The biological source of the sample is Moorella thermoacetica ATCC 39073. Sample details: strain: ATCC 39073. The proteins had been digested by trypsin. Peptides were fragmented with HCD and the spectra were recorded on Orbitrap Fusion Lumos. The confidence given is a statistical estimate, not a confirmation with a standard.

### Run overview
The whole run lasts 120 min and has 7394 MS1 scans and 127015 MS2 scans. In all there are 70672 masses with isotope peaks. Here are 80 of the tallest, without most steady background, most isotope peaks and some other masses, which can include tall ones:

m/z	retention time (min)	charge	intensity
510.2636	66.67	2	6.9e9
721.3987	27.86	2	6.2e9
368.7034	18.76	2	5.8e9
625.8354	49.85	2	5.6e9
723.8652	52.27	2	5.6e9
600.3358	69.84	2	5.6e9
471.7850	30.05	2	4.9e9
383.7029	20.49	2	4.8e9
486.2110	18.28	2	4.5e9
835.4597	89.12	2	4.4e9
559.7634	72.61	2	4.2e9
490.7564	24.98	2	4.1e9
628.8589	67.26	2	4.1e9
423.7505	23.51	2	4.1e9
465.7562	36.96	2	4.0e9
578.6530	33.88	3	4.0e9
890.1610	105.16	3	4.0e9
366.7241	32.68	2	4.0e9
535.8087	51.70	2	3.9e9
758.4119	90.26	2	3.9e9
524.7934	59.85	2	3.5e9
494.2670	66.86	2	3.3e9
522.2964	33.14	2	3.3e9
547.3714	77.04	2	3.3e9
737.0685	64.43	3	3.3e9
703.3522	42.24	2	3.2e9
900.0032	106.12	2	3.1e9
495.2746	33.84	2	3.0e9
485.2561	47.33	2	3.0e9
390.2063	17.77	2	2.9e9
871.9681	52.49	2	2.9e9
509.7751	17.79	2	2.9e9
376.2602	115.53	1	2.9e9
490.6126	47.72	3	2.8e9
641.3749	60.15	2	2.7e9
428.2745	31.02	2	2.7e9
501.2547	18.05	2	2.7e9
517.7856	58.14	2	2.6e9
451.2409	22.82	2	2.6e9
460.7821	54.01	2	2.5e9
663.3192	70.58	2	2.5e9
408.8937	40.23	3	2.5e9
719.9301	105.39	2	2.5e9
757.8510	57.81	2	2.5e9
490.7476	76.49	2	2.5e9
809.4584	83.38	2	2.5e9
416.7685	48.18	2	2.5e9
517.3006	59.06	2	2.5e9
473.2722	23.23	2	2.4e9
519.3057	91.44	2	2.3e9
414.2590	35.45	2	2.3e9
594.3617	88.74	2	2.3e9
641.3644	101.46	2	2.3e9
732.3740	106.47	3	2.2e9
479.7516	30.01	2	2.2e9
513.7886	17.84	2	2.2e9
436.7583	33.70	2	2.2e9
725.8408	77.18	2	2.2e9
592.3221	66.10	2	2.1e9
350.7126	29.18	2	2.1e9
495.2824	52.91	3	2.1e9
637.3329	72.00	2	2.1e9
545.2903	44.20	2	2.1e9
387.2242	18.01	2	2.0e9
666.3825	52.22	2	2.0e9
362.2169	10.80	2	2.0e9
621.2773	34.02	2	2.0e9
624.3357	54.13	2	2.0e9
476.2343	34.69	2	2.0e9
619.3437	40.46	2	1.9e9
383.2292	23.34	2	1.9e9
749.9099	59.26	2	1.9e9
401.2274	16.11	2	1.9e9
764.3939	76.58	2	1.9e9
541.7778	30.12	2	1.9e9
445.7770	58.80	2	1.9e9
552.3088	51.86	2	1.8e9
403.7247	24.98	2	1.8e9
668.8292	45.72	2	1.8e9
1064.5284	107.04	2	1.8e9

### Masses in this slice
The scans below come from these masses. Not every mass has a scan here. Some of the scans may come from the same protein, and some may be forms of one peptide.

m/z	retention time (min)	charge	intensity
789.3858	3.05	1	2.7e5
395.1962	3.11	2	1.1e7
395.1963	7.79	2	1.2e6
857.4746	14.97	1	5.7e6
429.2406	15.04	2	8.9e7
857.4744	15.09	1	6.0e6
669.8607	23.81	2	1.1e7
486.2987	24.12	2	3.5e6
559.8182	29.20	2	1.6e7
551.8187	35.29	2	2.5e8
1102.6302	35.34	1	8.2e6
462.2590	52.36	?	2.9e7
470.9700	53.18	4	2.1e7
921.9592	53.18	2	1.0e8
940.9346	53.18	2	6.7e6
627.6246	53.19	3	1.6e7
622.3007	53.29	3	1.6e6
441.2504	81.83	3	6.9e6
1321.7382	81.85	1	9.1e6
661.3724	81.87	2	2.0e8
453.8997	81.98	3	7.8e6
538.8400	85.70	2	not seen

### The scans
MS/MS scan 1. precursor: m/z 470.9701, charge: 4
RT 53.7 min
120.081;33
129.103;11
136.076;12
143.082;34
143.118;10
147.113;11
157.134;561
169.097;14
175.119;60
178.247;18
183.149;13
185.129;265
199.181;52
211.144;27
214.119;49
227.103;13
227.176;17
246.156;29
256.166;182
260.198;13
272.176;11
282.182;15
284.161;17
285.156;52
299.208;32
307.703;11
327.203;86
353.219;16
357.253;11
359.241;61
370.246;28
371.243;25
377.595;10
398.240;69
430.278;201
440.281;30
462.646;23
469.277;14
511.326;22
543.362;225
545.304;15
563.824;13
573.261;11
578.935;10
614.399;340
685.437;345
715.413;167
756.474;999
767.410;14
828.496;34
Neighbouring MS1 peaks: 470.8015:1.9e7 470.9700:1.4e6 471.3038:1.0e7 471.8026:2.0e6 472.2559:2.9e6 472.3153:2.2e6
Sequences that fit: unassigned

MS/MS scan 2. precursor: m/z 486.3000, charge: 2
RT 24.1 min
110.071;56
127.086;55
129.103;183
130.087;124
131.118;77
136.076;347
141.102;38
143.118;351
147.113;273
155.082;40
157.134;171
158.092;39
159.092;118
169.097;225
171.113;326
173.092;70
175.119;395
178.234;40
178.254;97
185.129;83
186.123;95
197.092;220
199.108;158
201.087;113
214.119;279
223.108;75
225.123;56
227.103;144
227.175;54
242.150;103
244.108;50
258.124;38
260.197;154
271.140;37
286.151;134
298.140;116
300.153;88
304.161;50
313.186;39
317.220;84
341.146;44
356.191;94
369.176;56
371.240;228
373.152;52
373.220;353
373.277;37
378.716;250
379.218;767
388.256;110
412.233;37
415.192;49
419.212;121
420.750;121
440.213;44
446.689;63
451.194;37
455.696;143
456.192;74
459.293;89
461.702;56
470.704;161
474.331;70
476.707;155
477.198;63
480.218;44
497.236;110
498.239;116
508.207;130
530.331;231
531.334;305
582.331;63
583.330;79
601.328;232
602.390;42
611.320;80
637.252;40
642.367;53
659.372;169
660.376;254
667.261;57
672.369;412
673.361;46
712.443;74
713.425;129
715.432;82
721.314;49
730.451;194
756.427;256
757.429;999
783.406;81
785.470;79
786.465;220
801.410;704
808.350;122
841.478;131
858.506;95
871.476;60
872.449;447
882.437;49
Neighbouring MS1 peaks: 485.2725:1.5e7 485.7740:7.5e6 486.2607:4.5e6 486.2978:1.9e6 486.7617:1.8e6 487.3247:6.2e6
Sequences that fit:
1. IQQQTLLK | 90%
From: Large ribosomal subunit protein uL14 (rplN, Q2RFQ7)
Explained peaks: 147.113 y1, 730.451 y6, 129.103 y1-H2O, 260.197 y2, 841.478 y7-NH3, 713.425 y6-NH3, 130.087 y1-NH3, 420.750 y7-H2O²⁺, 242.150 b2, 858.506 y7, 712.443 y6-H2O, 474.331 y4, 225.123 b2-NH3, 602.390 y5, 373.277 y3
Likely interfering peptide: VNPEAAAGIK, 2+, precursor 485.27. Ions: 214.119 b2, 317.220 y3, 388.256 y4, 440.213 b4, 459.293 y5, 530.331 y6, 659.372 y7, 756.427 y8

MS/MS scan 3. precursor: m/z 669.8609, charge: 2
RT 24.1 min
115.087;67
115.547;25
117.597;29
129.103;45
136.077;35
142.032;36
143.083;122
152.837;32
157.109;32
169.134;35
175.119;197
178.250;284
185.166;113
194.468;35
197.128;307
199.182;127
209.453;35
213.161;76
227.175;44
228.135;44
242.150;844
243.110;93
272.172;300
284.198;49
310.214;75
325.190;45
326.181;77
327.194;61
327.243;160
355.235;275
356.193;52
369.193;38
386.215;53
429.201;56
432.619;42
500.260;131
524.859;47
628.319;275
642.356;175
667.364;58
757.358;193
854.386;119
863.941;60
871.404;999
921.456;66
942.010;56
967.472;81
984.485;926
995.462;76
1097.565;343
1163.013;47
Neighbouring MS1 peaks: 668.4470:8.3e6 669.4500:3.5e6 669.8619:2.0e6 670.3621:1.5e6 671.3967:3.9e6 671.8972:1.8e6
Sequences that fit:
1. AAVIINEQNNPR | 99%
From: Large ribosomal subunit protein uL14 (rplN, Q2RFQ7)
Explained peaks: 871.404 y7, 984.485 y8, 242.150 b3, 1097.565 y9, 272.172 y2, 628.319 y5, 355.235 b4, 175.119 y1, 757.358 y6, 500.260 y4, 199.182 internal II-CO, 143.083 b2, 185.166 internal VI-CO, 243.110 internal QN, 213.161 internal VI, 115.087 a2, 386.215 y3, 284.198 internal AVI, 227.175 internal II, 228.135 internal IN, 369.193 y3-NH3, 157.109 y1-H2O

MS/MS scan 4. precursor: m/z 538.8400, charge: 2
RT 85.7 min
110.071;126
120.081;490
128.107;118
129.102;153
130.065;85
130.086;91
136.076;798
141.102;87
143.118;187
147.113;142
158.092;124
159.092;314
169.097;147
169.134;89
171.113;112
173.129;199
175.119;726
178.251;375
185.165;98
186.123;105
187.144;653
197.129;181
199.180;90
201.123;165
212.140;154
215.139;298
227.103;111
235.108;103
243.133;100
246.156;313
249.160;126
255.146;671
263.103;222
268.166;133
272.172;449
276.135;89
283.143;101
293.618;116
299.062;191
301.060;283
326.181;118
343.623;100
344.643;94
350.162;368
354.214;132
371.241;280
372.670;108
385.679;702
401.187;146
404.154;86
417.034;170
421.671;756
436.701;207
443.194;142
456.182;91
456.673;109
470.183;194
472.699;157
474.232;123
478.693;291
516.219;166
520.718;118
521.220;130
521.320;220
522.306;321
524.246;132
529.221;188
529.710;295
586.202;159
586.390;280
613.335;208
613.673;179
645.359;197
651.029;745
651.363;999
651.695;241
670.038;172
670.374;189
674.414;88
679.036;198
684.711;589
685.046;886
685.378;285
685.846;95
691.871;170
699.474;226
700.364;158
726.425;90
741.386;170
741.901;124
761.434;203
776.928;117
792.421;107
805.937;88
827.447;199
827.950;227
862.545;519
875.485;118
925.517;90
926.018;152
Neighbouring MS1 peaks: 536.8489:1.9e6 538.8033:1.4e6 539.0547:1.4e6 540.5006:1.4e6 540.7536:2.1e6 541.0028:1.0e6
Sequences that fit:
1. TLYLGGLVLK | 65%
From: Glycerol operon regulatory protein (Moth_0375, Q2RLI0), if the peptide is right
Explained peaks: 136.076 immonium Y, 187.144 a2, 862.545 y8, 215.139 b2, 586.390 y6, 699.474 y7, 197.129 b2-H2O, 129.102 y1-H2O, 147.113 y1, 130.086 y1-NH3

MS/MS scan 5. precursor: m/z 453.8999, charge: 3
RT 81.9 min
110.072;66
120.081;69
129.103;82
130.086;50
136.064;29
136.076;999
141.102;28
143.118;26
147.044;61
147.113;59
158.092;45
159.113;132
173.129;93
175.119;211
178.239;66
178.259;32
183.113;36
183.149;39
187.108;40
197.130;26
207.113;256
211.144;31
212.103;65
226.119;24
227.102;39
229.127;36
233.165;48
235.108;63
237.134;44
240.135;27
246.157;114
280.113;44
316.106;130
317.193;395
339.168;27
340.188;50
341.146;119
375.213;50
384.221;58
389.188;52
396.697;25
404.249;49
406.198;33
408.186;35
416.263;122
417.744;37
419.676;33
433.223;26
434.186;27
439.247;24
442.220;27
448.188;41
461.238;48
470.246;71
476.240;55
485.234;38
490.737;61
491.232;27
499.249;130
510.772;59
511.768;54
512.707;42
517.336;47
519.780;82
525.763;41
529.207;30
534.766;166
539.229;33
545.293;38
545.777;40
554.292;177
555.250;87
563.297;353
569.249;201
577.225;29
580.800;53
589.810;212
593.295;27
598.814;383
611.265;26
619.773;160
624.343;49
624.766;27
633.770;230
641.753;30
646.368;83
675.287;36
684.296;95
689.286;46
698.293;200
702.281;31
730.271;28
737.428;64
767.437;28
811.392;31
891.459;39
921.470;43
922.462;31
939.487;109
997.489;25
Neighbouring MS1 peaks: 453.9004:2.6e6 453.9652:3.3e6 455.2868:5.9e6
Sequences that fit: unknown

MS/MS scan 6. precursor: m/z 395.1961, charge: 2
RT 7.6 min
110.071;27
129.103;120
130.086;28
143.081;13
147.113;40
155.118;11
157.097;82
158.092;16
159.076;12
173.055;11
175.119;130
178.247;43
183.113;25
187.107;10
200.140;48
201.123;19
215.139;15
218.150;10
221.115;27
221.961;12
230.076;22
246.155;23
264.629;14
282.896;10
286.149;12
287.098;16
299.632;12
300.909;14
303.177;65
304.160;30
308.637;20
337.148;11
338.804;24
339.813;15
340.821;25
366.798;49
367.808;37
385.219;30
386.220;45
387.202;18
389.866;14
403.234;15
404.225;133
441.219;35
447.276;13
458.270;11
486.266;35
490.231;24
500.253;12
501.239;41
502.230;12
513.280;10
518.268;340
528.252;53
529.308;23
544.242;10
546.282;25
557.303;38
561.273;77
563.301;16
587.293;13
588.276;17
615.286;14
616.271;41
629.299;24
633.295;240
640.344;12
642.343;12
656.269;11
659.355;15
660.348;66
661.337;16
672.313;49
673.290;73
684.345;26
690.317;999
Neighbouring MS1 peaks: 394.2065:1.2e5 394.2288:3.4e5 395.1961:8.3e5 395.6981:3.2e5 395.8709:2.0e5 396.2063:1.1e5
Sequences that fit:
1. VGDNTGAR | 99%
From: Large ribosomal subunit protein uL14 (rplN, Q2RFQ7)
Explained peaks: 690.317 y7, 518.268 y5, 633.295 y6, 404.225 y4, 175.119 y1, 129.103 a2, 157.097 b2, 673.290 y7-NH3, 303.177 y3, 672.313 y7-H2O, 501.239 y5-NH3, 616.271 y6-NH3, 246.155 y2, 230.076 internal DN, 308.637 y6-NH3²⁺, 387.202 y4-NH3, 287.098 internal GDN, 158.092 y1-NH3, 615.286 y6-H2O, 286.149 y3-NH3, 500.253 y5-H2O, 159.076 internal TG, 337.148 y7-NH3²⁺, 173.055 internal GD, 544.242 b6
Likely interfering peptide: IRDTATSHER, 3+, precursor 395.87. Ions: 304.160 y2, 385.219 b3, 441.219 y3, 486.266 b4, 528.252 y4, 557.303 b5, 629.299 y5

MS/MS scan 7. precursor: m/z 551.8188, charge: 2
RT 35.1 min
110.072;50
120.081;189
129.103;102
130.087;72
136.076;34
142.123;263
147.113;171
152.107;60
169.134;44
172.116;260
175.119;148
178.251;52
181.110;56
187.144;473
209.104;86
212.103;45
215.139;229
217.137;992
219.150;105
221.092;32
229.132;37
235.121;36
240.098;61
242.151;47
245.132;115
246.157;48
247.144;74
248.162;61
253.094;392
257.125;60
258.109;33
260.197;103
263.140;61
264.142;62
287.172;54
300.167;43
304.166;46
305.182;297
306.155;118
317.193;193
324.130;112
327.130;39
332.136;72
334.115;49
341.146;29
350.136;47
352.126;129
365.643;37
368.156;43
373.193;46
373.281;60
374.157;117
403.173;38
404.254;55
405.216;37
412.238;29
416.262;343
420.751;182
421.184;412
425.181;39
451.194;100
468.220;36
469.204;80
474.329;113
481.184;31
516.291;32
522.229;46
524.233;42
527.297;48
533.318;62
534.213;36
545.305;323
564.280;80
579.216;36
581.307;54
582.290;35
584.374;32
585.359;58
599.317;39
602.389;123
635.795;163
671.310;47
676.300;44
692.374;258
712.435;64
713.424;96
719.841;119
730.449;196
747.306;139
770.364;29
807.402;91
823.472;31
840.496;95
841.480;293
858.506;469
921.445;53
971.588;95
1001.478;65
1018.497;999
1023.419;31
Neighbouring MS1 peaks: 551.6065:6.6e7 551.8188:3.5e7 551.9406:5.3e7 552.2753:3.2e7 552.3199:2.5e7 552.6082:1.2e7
Compared with scan 2, the neutral mass is about 131.04 Da heavier. Shared peaks include scan 2's y1, y2, y3, y4, y5, y6 and y7. Moved by the same mass: that scan's b2 to 373.193 (b3 here).
Sequences that fit:
1. MIQQQTLLK | 99%
From: Large ribosomal subunit protein uL14 (rplN, Q2RFQ7)
Explained peaks: 217.137 a2, 858.506 y7, 841.480 y7-NH3, 730.449 y6, 420.751 y7-H2O²⁺, 147.113 y1, 602.389 y5, 245.132 b2, 474.329 y4, 260.197 y2, 129.103 y1-H2O, 713.424 y6-NH3, 840.496 y7-H2O, 971.588 y8, 130.087 y1-NH3, 712.435 y6-H2O, 373.281 y3, 585.359 y5-NH3, 373.193 b3, 584.374 y5-H2O

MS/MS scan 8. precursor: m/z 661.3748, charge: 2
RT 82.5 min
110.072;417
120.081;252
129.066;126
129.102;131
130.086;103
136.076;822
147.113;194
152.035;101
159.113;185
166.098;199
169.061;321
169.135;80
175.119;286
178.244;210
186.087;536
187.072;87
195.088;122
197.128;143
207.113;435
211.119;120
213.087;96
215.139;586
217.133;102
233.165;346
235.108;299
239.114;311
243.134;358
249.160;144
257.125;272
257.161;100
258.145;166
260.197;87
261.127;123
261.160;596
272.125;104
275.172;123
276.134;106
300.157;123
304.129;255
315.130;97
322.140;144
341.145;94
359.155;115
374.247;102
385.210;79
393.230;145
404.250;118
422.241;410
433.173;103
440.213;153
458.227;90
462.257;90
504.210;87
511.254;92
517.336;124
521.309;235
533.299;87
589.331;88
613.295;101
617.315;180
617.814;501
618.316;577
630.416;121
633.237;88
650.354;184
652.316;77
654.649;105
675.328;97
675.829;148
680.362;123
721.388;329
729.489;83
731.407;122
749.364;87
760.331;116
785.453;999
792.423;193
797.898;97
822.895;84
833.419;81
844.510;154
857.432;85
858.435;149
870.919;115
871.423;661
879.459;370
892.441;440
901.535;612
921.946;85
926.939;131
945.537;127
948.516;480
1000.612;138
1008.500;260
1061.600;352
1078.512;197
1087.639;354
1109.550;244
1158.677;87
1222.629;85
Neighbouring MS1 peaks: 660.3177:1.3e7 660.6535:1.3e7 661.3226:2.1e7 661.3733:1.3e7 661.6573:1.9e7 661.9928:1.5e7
Sequences that fit:
1. YASVGDVIIASVK | 99%
From: Large ribosomal subunit protein uL14 (rplN, Q2RFQ7)
Explained peaks: 136.076 immonium Y, 901.535 y9, 207.113 a2, 1087.639 y11, 235.108 b2, 304.129 b3-H2O, 147.113 y1, 844.510 y8, 322.140 b3, 1000.612 y10, 129.102 y1-H2O, 517.336 y5, 630.416 y6, 404.250 y4, 130.086 y1-NH3, 1158.677 y12, 729.489 y7

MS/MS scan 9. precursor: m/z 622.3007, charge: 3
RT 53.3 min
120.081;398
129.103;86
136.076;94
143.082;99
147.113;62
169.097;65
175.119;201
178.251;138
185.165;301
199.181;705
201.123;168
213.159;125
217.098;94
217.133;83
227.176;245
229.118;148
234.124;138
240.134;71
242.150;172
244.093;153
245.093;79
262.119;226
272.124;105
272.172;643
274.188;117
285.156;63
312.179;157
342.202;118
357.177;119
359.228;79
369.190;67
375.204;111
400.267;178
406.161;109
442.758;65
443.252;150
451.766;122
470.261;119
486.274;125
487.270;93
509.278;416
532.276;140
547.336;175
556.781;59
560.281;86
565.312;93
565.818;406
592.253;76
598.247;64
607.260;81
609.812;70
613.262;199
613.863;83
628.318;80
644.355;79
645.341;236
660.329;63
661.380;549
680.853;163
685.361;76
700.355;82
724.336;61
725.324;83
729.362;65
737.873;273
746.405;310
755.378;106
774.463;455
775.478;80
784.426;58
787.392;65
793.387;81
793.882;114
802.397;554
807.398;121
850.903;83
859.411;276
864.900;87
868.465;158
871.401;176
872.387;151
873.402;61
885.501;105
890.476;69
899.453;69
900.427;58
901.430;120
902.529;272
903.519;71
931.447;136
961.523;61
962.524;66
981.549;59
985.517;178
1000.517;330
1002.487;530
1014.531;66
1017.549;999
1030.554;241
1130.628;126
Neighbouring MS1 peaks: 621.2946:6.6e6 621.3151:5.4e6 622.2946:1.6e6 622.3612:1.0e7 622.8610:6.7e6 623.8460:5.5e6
Relative to scan 3, this peptide measures about 526.17 Da heavier. Recurring here: scan 3's y1, y2 and y5.
Sequences that fit:
1. FNENAAVIINEQNNPR plus a sodium ion in place of a proton (+21.982 Da), site not determined | 90%
From: Large ribosomal subunit protein uL14 (rplN, Q2RFQ7)
Explained peaks: 272.172 y2, 802.397 y14²⁺, 120.081 immonium F, 859.411 y15²⁺, 737.873 y13²⁺, 645.341 y11²⁺, 262.119 b2, 175.119 y1, 242.150 internal AAV, 680.853 y12²⁺, 234.124 a2, 793.882 y14-NH3²⁺, 560.281 y9²⁺, 850.903 y15-NH3²⁺, 793.387 y14-H2O²⁺, 628.318 y5, 245.093 b2-NH3, 609.812 y10²⁺, 369.190 y3-NH3, 729.362 y13-NH3²⁺

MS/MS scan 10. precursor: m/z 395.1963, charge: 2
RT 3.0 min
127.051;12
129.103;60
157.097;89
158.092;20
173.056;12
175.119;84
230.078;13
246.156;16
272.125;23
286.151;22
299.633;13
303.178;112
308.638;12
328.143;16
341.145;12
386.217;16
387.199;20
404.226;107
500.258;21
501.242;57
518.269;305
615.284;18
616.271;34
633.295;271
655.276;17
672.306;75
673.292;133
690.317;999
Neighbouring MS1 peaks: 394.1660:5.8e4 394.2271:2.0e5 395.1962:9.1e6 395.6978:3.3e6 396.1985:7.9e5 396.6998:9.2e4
The same precursor as scan 6, but 5 min earlier. Recurring here: scan 6's b2, y1, y2, y3, y4, y5, y6 and y7.
Sequences that fit:
1. VGDNTGAR | 99%
From: Large ribosomal subunit protein uL14 (rplN, Q2RFQ7)
Explained peaks: 690.317 y7, 518.269 y5, 633.295 y6, 673.292 y7-NH3, 303.178 y3, 404.226 y4, 157.097 b2, 175.119 y1, 672.306 y7-H2O, 129.103 a2, 501.242 y5-NH3, 616.271 y6-NH3, 272.125 b3, 286.151 y3-NH3, 500.258 y5-H2O, 158.092 y1-NH3, 387.199 y4-NH3, 246.156 y2, 386.217 y4-H2O, 230.078 internal DN, 173.056 internal GD, 308.638 y6-NH3²⁺

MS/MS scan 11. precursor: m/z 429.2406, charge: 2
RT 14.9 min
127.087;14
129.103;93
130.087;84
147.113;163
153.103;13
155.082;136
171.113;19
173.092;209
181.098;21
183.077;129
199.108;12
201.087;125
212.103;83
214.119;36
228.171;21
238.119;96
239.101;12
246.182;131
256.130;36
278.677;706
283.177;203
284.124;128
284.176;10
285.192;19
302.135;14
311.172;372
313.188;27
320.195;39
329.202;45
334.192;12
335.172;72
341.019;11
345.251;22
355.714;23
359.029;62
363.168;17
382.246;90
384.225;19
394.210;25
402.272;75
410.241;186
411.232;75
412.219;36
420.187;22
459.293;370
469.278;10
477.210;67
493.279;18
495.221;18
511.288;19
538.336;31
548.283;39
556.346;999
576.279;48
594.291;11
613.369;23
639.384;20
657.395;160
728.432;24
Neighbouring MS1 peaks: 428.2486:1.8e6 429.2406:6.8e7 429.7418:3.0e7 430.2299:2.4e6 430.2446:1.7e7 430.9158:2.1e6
Sequences that fit:
1. EATPGGVVK | 99%
From: Large ribosomal subunit protein uL14 (rplN, Q2RFQ7)
Explained peaks: 556.346 y6, 278.677 y6²⁺, 311.172 internal PGGV, 459.293 y5, 173.092 a2, 410.241 internal PGGVV, 147.113 y1, 657.395 y7, 155.082 internal PG, 246.182 y2, 183.077 b2-H2O, 284.124 b3-H2O, 201.087 b2, 238.119 internal TPG-H2O, 129.103 y1-H2O, 130.087 y1-NH3, 212.103 internal PGG, 402.272 y4, 329.202 y7²⁺, 320.195 y7-H2O²⁺, 256.130 internal TPG, 214.119 internal GGV, 313.188 internal GGVV, 728.432 y8, 355.714 y8-H2O²⁺, 345.251 y3, 228.171 y2-H2O, 181.098 internal TP-H2O, 639.384 y7-H2O, 171.113 internal TP-CO, 495.221 b6-H2O, 302.135 b3, 127.087 internal PG-CO, 199.108 internal TP, 594.291 b7-H2O

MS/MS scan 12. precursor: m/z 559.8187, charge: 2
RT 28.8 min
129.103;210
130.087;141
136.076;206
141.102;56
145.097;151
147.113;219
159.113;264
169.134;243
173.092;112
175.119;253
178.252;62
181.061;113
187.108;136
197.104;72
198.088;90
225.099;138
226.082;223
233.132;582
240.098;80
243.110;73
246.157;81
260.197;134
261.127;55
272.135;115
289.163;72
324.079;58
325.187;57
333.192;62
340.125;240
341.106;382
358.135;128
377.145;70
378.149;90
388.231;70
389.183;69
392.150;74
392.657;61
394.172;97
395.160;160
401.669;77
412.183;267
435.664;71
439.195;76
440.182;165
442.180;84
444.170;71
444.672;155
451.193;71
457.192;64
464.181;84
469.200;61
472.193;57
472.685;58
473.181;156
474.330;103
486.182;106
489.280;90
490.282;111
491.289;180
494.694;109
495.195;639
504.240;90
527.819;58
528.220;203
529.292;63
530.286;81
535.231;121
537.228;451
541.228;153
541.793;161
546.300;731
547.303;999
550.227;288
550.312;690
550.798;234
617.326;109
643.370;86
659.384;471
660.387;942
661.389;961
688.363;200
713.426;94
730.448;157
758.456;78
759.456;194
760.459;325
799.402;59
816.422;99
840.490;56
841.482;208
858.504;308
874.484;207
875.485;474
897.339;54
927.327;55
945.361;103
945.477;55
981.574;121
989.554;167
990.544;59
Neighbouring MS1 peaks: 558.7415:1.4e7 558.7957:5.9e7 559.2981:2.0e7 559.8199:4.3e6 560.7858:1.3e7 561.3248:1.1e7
Compared with scan 7, the neutral mass is about 16.00 Da heavier. Shared peaks include that scan's y1, y2, y4, y6 and y7. Moved by the same mass: scan 7's b2 to 261.127, b3 to 389.183.
Sequences that fit:
1. M[+15.9949]IQQQTLLK | 90%
From: Large ribosomal subunit protein uL14 (rplN, Q2RFQ7)
Explained peaks: 233.132 a2, 858.504 y7, 147.113 y1, 129.103 y1-H2O, 841.482 y7-NH3, 730.448 y6, 130.087 y1-NH3, 260.197 y2, 474.330 y4, 713.426 y6-NH3, 389.183 b3, 527.819 prec-CH4SO²⁺, 325.187 b3-CH4SO, 840.490 y7-H2O, 261.127 b2
Likely interfering peptide: QNDVLGTVNR, 2+, precursor 558.29. Ions: 175.119 y1, 243.110 b2, 289.163 y2, 358.135 b3, 388.231 y3, 489.280 y4, 546.300 y5, 659.384 y6, 758.456 y7

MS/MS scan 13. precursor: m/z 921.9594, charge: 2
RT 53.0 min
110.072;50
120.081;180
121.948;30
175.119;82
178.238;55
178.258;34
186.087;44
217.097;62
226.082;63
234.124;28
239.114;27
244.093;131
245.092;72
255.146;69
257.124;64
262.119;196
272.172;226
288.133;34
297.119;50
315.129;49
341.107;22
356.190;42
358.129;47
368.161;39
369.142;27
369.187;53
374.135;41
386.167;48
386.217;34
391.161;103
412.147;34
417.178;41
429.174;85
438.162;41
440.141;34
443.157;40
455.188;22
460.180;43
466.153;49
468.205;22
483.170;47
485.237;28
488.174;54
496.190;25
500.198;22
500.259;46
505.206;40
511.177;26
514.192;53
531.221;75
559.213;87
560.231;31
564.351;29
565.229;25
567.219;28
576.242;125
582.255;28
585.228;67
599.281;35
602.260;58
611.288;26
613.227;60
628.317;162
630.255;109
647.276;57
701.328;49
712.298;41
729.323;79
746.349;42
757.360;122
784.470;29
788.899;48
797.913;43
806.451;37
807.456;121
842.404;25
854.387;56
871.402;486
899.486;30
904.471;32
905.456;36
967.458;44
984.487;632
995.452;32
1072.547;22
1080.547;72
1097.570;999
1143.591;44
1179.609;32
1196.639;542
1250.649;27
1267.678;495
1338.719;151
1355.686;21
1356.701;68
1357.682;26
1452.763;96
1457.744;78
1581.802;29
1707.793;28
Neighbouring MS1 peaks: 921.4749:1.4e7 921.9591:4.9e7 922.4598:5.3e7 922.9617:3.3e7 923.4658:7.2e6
Compared with scan 9, this peptide measures about 21.98 Da lighter. The peaks in common include that scan's b2, y1, y2 and y5.
Sequences that fit:
1. FNENAAVIINEQNNPR | 99%
From: Large ribosomal subunit protein uL14 (rplN, Q2RFQ7)
Explained peaks: 1097.570 y9, 984.487 y8, 1196.639 y10, 1267.678 y11, 871.402 y7, 272.172 y2, 262.119 b2, 120.081 immonium F, 628.317 y5, 1338.719 y12, 244.093 internal NE, 576.242 b5, 757.360 y6, 630.255 b6-NH3, 391.161 b3, 1452.763 y13, 559.213 b5-NH3, 429.174 internal NENA, 175.119 y1, 729.323 b7-NH3, 245.092 b2-NH3, 1080.547 y9-NH3, 255.146 y2-NH3, 257.124 internal NAA, 226.082 internal NE-H2O, 647.276 b6, 488.174 b4-NH3, 369.187 y3-NH3, 297.119 internal ENA-H2O, 315.129 internal ENA, 386.167 internal ENAA, 500.259 y4, 967.458 y8-NH3, 186.087 internal NA, 746.349 b7, 374.135 b3-NH3, 505.206 b4, 386.217 y3, 1179.609 y10-NH3, 1581.802 y14, 485.237 internal INEQ, 234.124 a2, 1250.649 y11-NH3, 611.288 y5-NH3, 842.404 b8-NH3

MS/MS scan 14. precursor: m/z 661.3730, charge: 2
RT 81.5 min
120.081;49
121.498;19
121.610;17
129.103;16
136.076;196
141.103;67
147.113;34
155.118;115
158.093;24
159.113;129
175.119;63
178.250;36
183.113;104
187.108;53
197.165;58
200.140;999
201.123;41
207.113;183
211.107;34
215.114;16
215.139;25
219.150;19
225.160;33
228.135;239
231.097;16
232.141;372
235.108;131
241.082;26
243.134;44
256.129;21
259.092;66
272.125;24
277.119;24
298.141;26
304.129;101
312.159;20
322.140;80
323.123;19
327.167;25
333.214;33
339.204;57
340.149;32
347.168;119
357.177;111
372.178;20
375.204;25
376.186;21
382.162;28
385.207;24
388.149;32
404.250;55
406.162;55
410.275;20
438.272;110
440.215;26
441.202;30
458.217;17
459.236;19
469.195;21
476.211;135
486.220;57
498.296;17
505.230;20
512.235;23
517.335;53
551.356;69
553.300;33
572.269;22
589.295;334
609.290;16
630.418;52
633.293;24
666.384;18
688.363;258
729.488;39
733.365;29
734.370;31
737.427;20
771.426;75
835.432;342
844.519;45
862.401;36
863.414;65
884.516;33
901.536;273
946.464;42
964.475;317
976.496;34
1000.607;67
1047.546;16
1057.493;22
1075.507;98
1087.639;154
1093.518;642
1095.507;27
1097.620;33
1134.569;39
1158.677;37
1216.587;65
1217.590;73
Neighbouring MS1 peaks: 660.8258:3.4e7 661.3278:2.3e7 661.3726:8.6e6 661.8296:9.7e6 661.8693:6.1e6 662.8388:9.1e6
Same precursor as scan 8. The peaks in common include that scan's y5, y6, y7, y8, y9, y10, y11 and y12.
Sequences that fit:
1. YASVGDVIIASVK | 99%
From: Large ribosomal subunit protein uL14 (rplN, Q2RFQ7)
Explained peaks: 901.536 y9, 136.076 immonium Y, 207.113 a2, 1087.639 y11, 235.108 b2, 304.129 b3-H2O, 322.140 b3, 1000.607 y10, 404.250 y4, 517.335 y5, 630.418 y6, 844.519 y8, 729.488 y7, 1158.677 y12, 147.113 y1, 884.516 y9-NH3, 333.214 y3, 129.103 y1-H2O
Likely interfering peptide: NIEEFVLEDGR, 2+, precursor 660.83. Ions: 175.119 y1, 228.135 b2, 232.141 y2, 347.168 y3, 357.177 b3, 476.211 y4, 486.220 b4, 589.295 y5, 633.293 b5, 688.363 y6, 835.432 y7, 964.475 y8, 1093.518 y9

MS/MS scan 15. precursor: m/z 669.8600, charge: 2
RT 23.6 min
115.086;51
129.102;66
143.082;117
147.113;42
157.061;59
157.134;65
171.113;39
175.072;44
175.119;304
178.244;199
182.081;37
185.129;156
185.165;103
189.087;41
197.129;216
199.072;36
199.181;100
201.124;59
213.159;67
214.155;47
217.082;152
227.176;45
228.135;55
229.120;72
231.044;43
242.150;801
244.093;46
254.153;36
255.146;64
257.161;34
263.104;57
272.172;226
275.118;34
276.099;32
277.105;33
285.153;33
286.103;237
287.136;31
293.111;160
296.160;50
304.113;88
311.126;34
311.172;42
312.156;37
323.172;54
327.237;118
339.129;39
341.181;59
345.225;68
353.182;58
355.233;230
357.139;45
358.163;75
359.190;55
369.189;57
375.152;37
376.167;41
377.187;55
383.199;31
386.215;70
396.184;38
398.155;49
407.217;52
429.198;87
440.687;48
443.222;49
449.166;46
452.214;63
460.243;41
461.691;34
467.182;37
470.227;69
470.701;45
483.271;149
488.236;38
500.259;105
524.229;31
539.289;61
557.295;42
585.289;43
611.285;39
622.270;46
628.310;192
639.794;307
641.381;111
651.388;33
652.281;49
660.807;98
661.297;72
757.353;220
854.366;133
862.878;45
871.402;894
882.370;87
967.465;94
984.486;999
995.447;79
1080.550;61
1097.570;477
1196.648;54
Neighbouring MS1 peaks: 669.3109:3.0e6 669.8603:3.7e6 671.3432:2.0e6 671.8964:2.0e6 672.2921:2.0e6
Same precursor as scan 3 and at about the same time. Recurring here: scan 3's y2, y3, y4, y5, y6, y7, y8 and y9.
Sequences that fit:
1. AAVIINEQNNPR | 99%
From: Large ribosomal subunit protein uL14 (rplN, Q2RFQ7)
Explained peaks: 984.486 y8, 871.402 y7, 242.150 b3, 1097.570 y9, 175.119 y1, 355.233 b4, 272.172 y2, 757.353 y6, 628.310 y5, 327.237 a4, 143.082 b2, 500.259 y4, 185.165 internal VI-CO, 199.181 internal II-CO, 967.465 y8-NH3, 386.215 y3, 213.159 internal VI, 255.146 y2-NH3, 1080.550 y9-NH3, 369.189 y3-NH3, 228.135 internal IN, 1196.648 y10, 115.086 a2, 214.155 a3, 244.093 internal NE, 227.176 internal II, 611.285 y5-NH3, 171.113 internal AV

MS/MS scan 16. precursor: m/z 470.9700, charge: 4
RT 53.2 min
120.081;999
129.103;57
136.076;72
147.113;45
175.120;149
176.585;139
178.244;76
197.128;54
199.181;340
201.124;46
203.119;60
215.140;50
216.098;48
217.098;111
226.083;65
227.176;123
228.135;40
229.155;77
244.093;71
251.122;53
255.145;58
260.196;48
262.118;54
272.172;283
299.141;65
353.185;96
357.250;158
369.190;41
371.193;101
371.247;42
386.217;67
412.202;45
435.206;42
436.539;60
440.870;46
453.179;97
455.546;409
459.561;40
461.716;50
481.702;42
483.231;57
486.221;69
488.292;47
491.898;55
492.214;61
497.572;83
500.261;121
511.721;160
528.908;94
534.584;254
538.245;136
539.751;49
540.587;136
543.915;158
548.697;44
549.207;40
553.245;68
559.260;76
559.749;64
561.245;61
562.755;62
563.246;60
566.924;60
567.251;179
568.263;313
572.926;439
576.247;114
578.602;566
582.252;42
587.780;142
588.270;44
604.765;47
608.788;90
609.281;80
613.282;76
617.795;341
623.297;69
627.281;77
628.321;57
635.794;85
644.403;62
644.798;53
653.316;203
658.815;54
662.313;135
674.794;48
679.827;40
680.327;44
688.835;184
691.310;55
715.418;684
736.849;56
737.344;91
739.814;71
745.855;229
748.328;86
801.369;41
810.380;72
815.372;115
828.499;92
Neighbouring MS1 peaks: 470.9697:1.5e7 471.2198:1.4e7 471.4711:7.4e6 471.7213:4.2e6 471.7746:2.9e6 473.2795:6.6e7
Relative to scan 13, this peptide measures about 37.95 Da heavier. Shared peaks include scan 13's b2, b5, y1, y2, y3, y4 and y5.
Sequences that fit:
1. FNENAAVIINEQNNPR plus a calcium ion in place of two protons (+37.947 Da), site not determined | 90%
From: Large ribosomal subunit protein uL14 (rplN, Q2RFQ7)
Explained peaks: 120.081 immonium F, 617.795 y10²⁺, 568.263 y9²⁺, 272.172 y2, 745.855 y13²⁺, 653.316 y11²⁺, 688.835 y12²⁺, 511.721 y8²⁺, 175.120 y1, 500.261 y4, 576.247 b5, 737.344 y13-NH3²⁺, 608.788 y10-H2O²⁺, 609.281 y10-NH3²⁺, 559.260 y9-H2O²⁺, 810.380 y14²⁺, 386.217 y3, 559.749 y9-NH3²⁺, 255.145 y2-NH3, 483.231 y4-NH3, 628.321 y5, 736.849 y13-H2O²⁺, 262.118 b2, 644.798 y11-NH3²⁺, 680.327 y12-NH3²⁺, 801.369 y14-H2O²⁺, 369.190 y3-NH3, 679.827 y12-H2O²⁺

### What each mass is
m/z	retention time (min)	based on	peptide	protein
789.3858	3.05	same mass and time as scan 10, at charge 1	VGDNTGAR	rplN
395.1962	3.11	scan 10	VGDNTGAR	rplN
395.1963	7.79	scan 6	VGDNTGAR	rplN
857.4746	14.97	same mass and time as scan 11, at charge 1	EATPGGVVK	rplN
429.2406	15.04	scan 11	EATPGGVVK	rplN
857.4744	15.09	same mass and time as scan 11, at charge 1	EATPGGVVK	rplN
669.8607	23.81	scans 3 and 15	AAVIINEQNNPR	rplN
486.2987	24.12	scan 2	IQQQTLLK	rplN
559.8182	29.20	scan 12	M[+15.9949]IQQQTLLK	rplN
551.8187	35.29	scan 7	MIQQQTLLK	rplN
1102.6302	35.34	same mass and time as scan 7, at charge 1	MIQQQTLLK	rplN
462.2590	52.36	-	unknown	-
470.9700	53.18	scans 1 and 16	FNENAAVIINEQNNPR, carrying a calcium ion in place of two protons (+37.947 Da) at an undetermined site	rplN
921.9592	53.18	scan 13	FNENAAVIINEQNNPR	rplN
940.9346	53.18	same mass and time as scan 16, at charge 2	FNENAAVIINEQNNPR with a calcium ion in place of two protons (+37.947 Da); the site is not settled	rplN
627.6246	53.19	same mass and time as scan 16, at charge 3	FNENAAVIINEQNNPR + a calcium ion in place of two protons (+37.947 Da) (site open)	rplN
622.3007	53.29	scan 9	FNENAAVIINEQNNPR with a sodium ion in place of a proton (+21.982 Da) (unlocalised)	rplN
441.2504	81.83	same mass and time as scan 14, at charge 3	YASVGDVIIASVK	rplN
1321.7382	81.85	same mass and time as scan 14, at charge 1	YASVGDVIIASVK	rplN
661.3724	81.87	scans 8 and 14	YASVGDVIIASVK	rplN
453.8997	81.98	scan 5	unknown	-
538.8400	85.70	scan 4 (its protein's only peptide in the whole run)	TLYLGGLVLK (uncertain)	Glycerol operon regulatory protein (Q2RLI0), if the peptide is right (rests on one peptide)

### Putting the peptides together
- Scans 2, 3, 6, 7, 8, 9, 10, 11, 12, 13, 14, 15 and 16: 7 peptides of Large ribosomal subunit protein uL14 (rplN, Q2RFQ7). These scans cover residues 1-17, 32-53 and 79-94 of its 122 residues.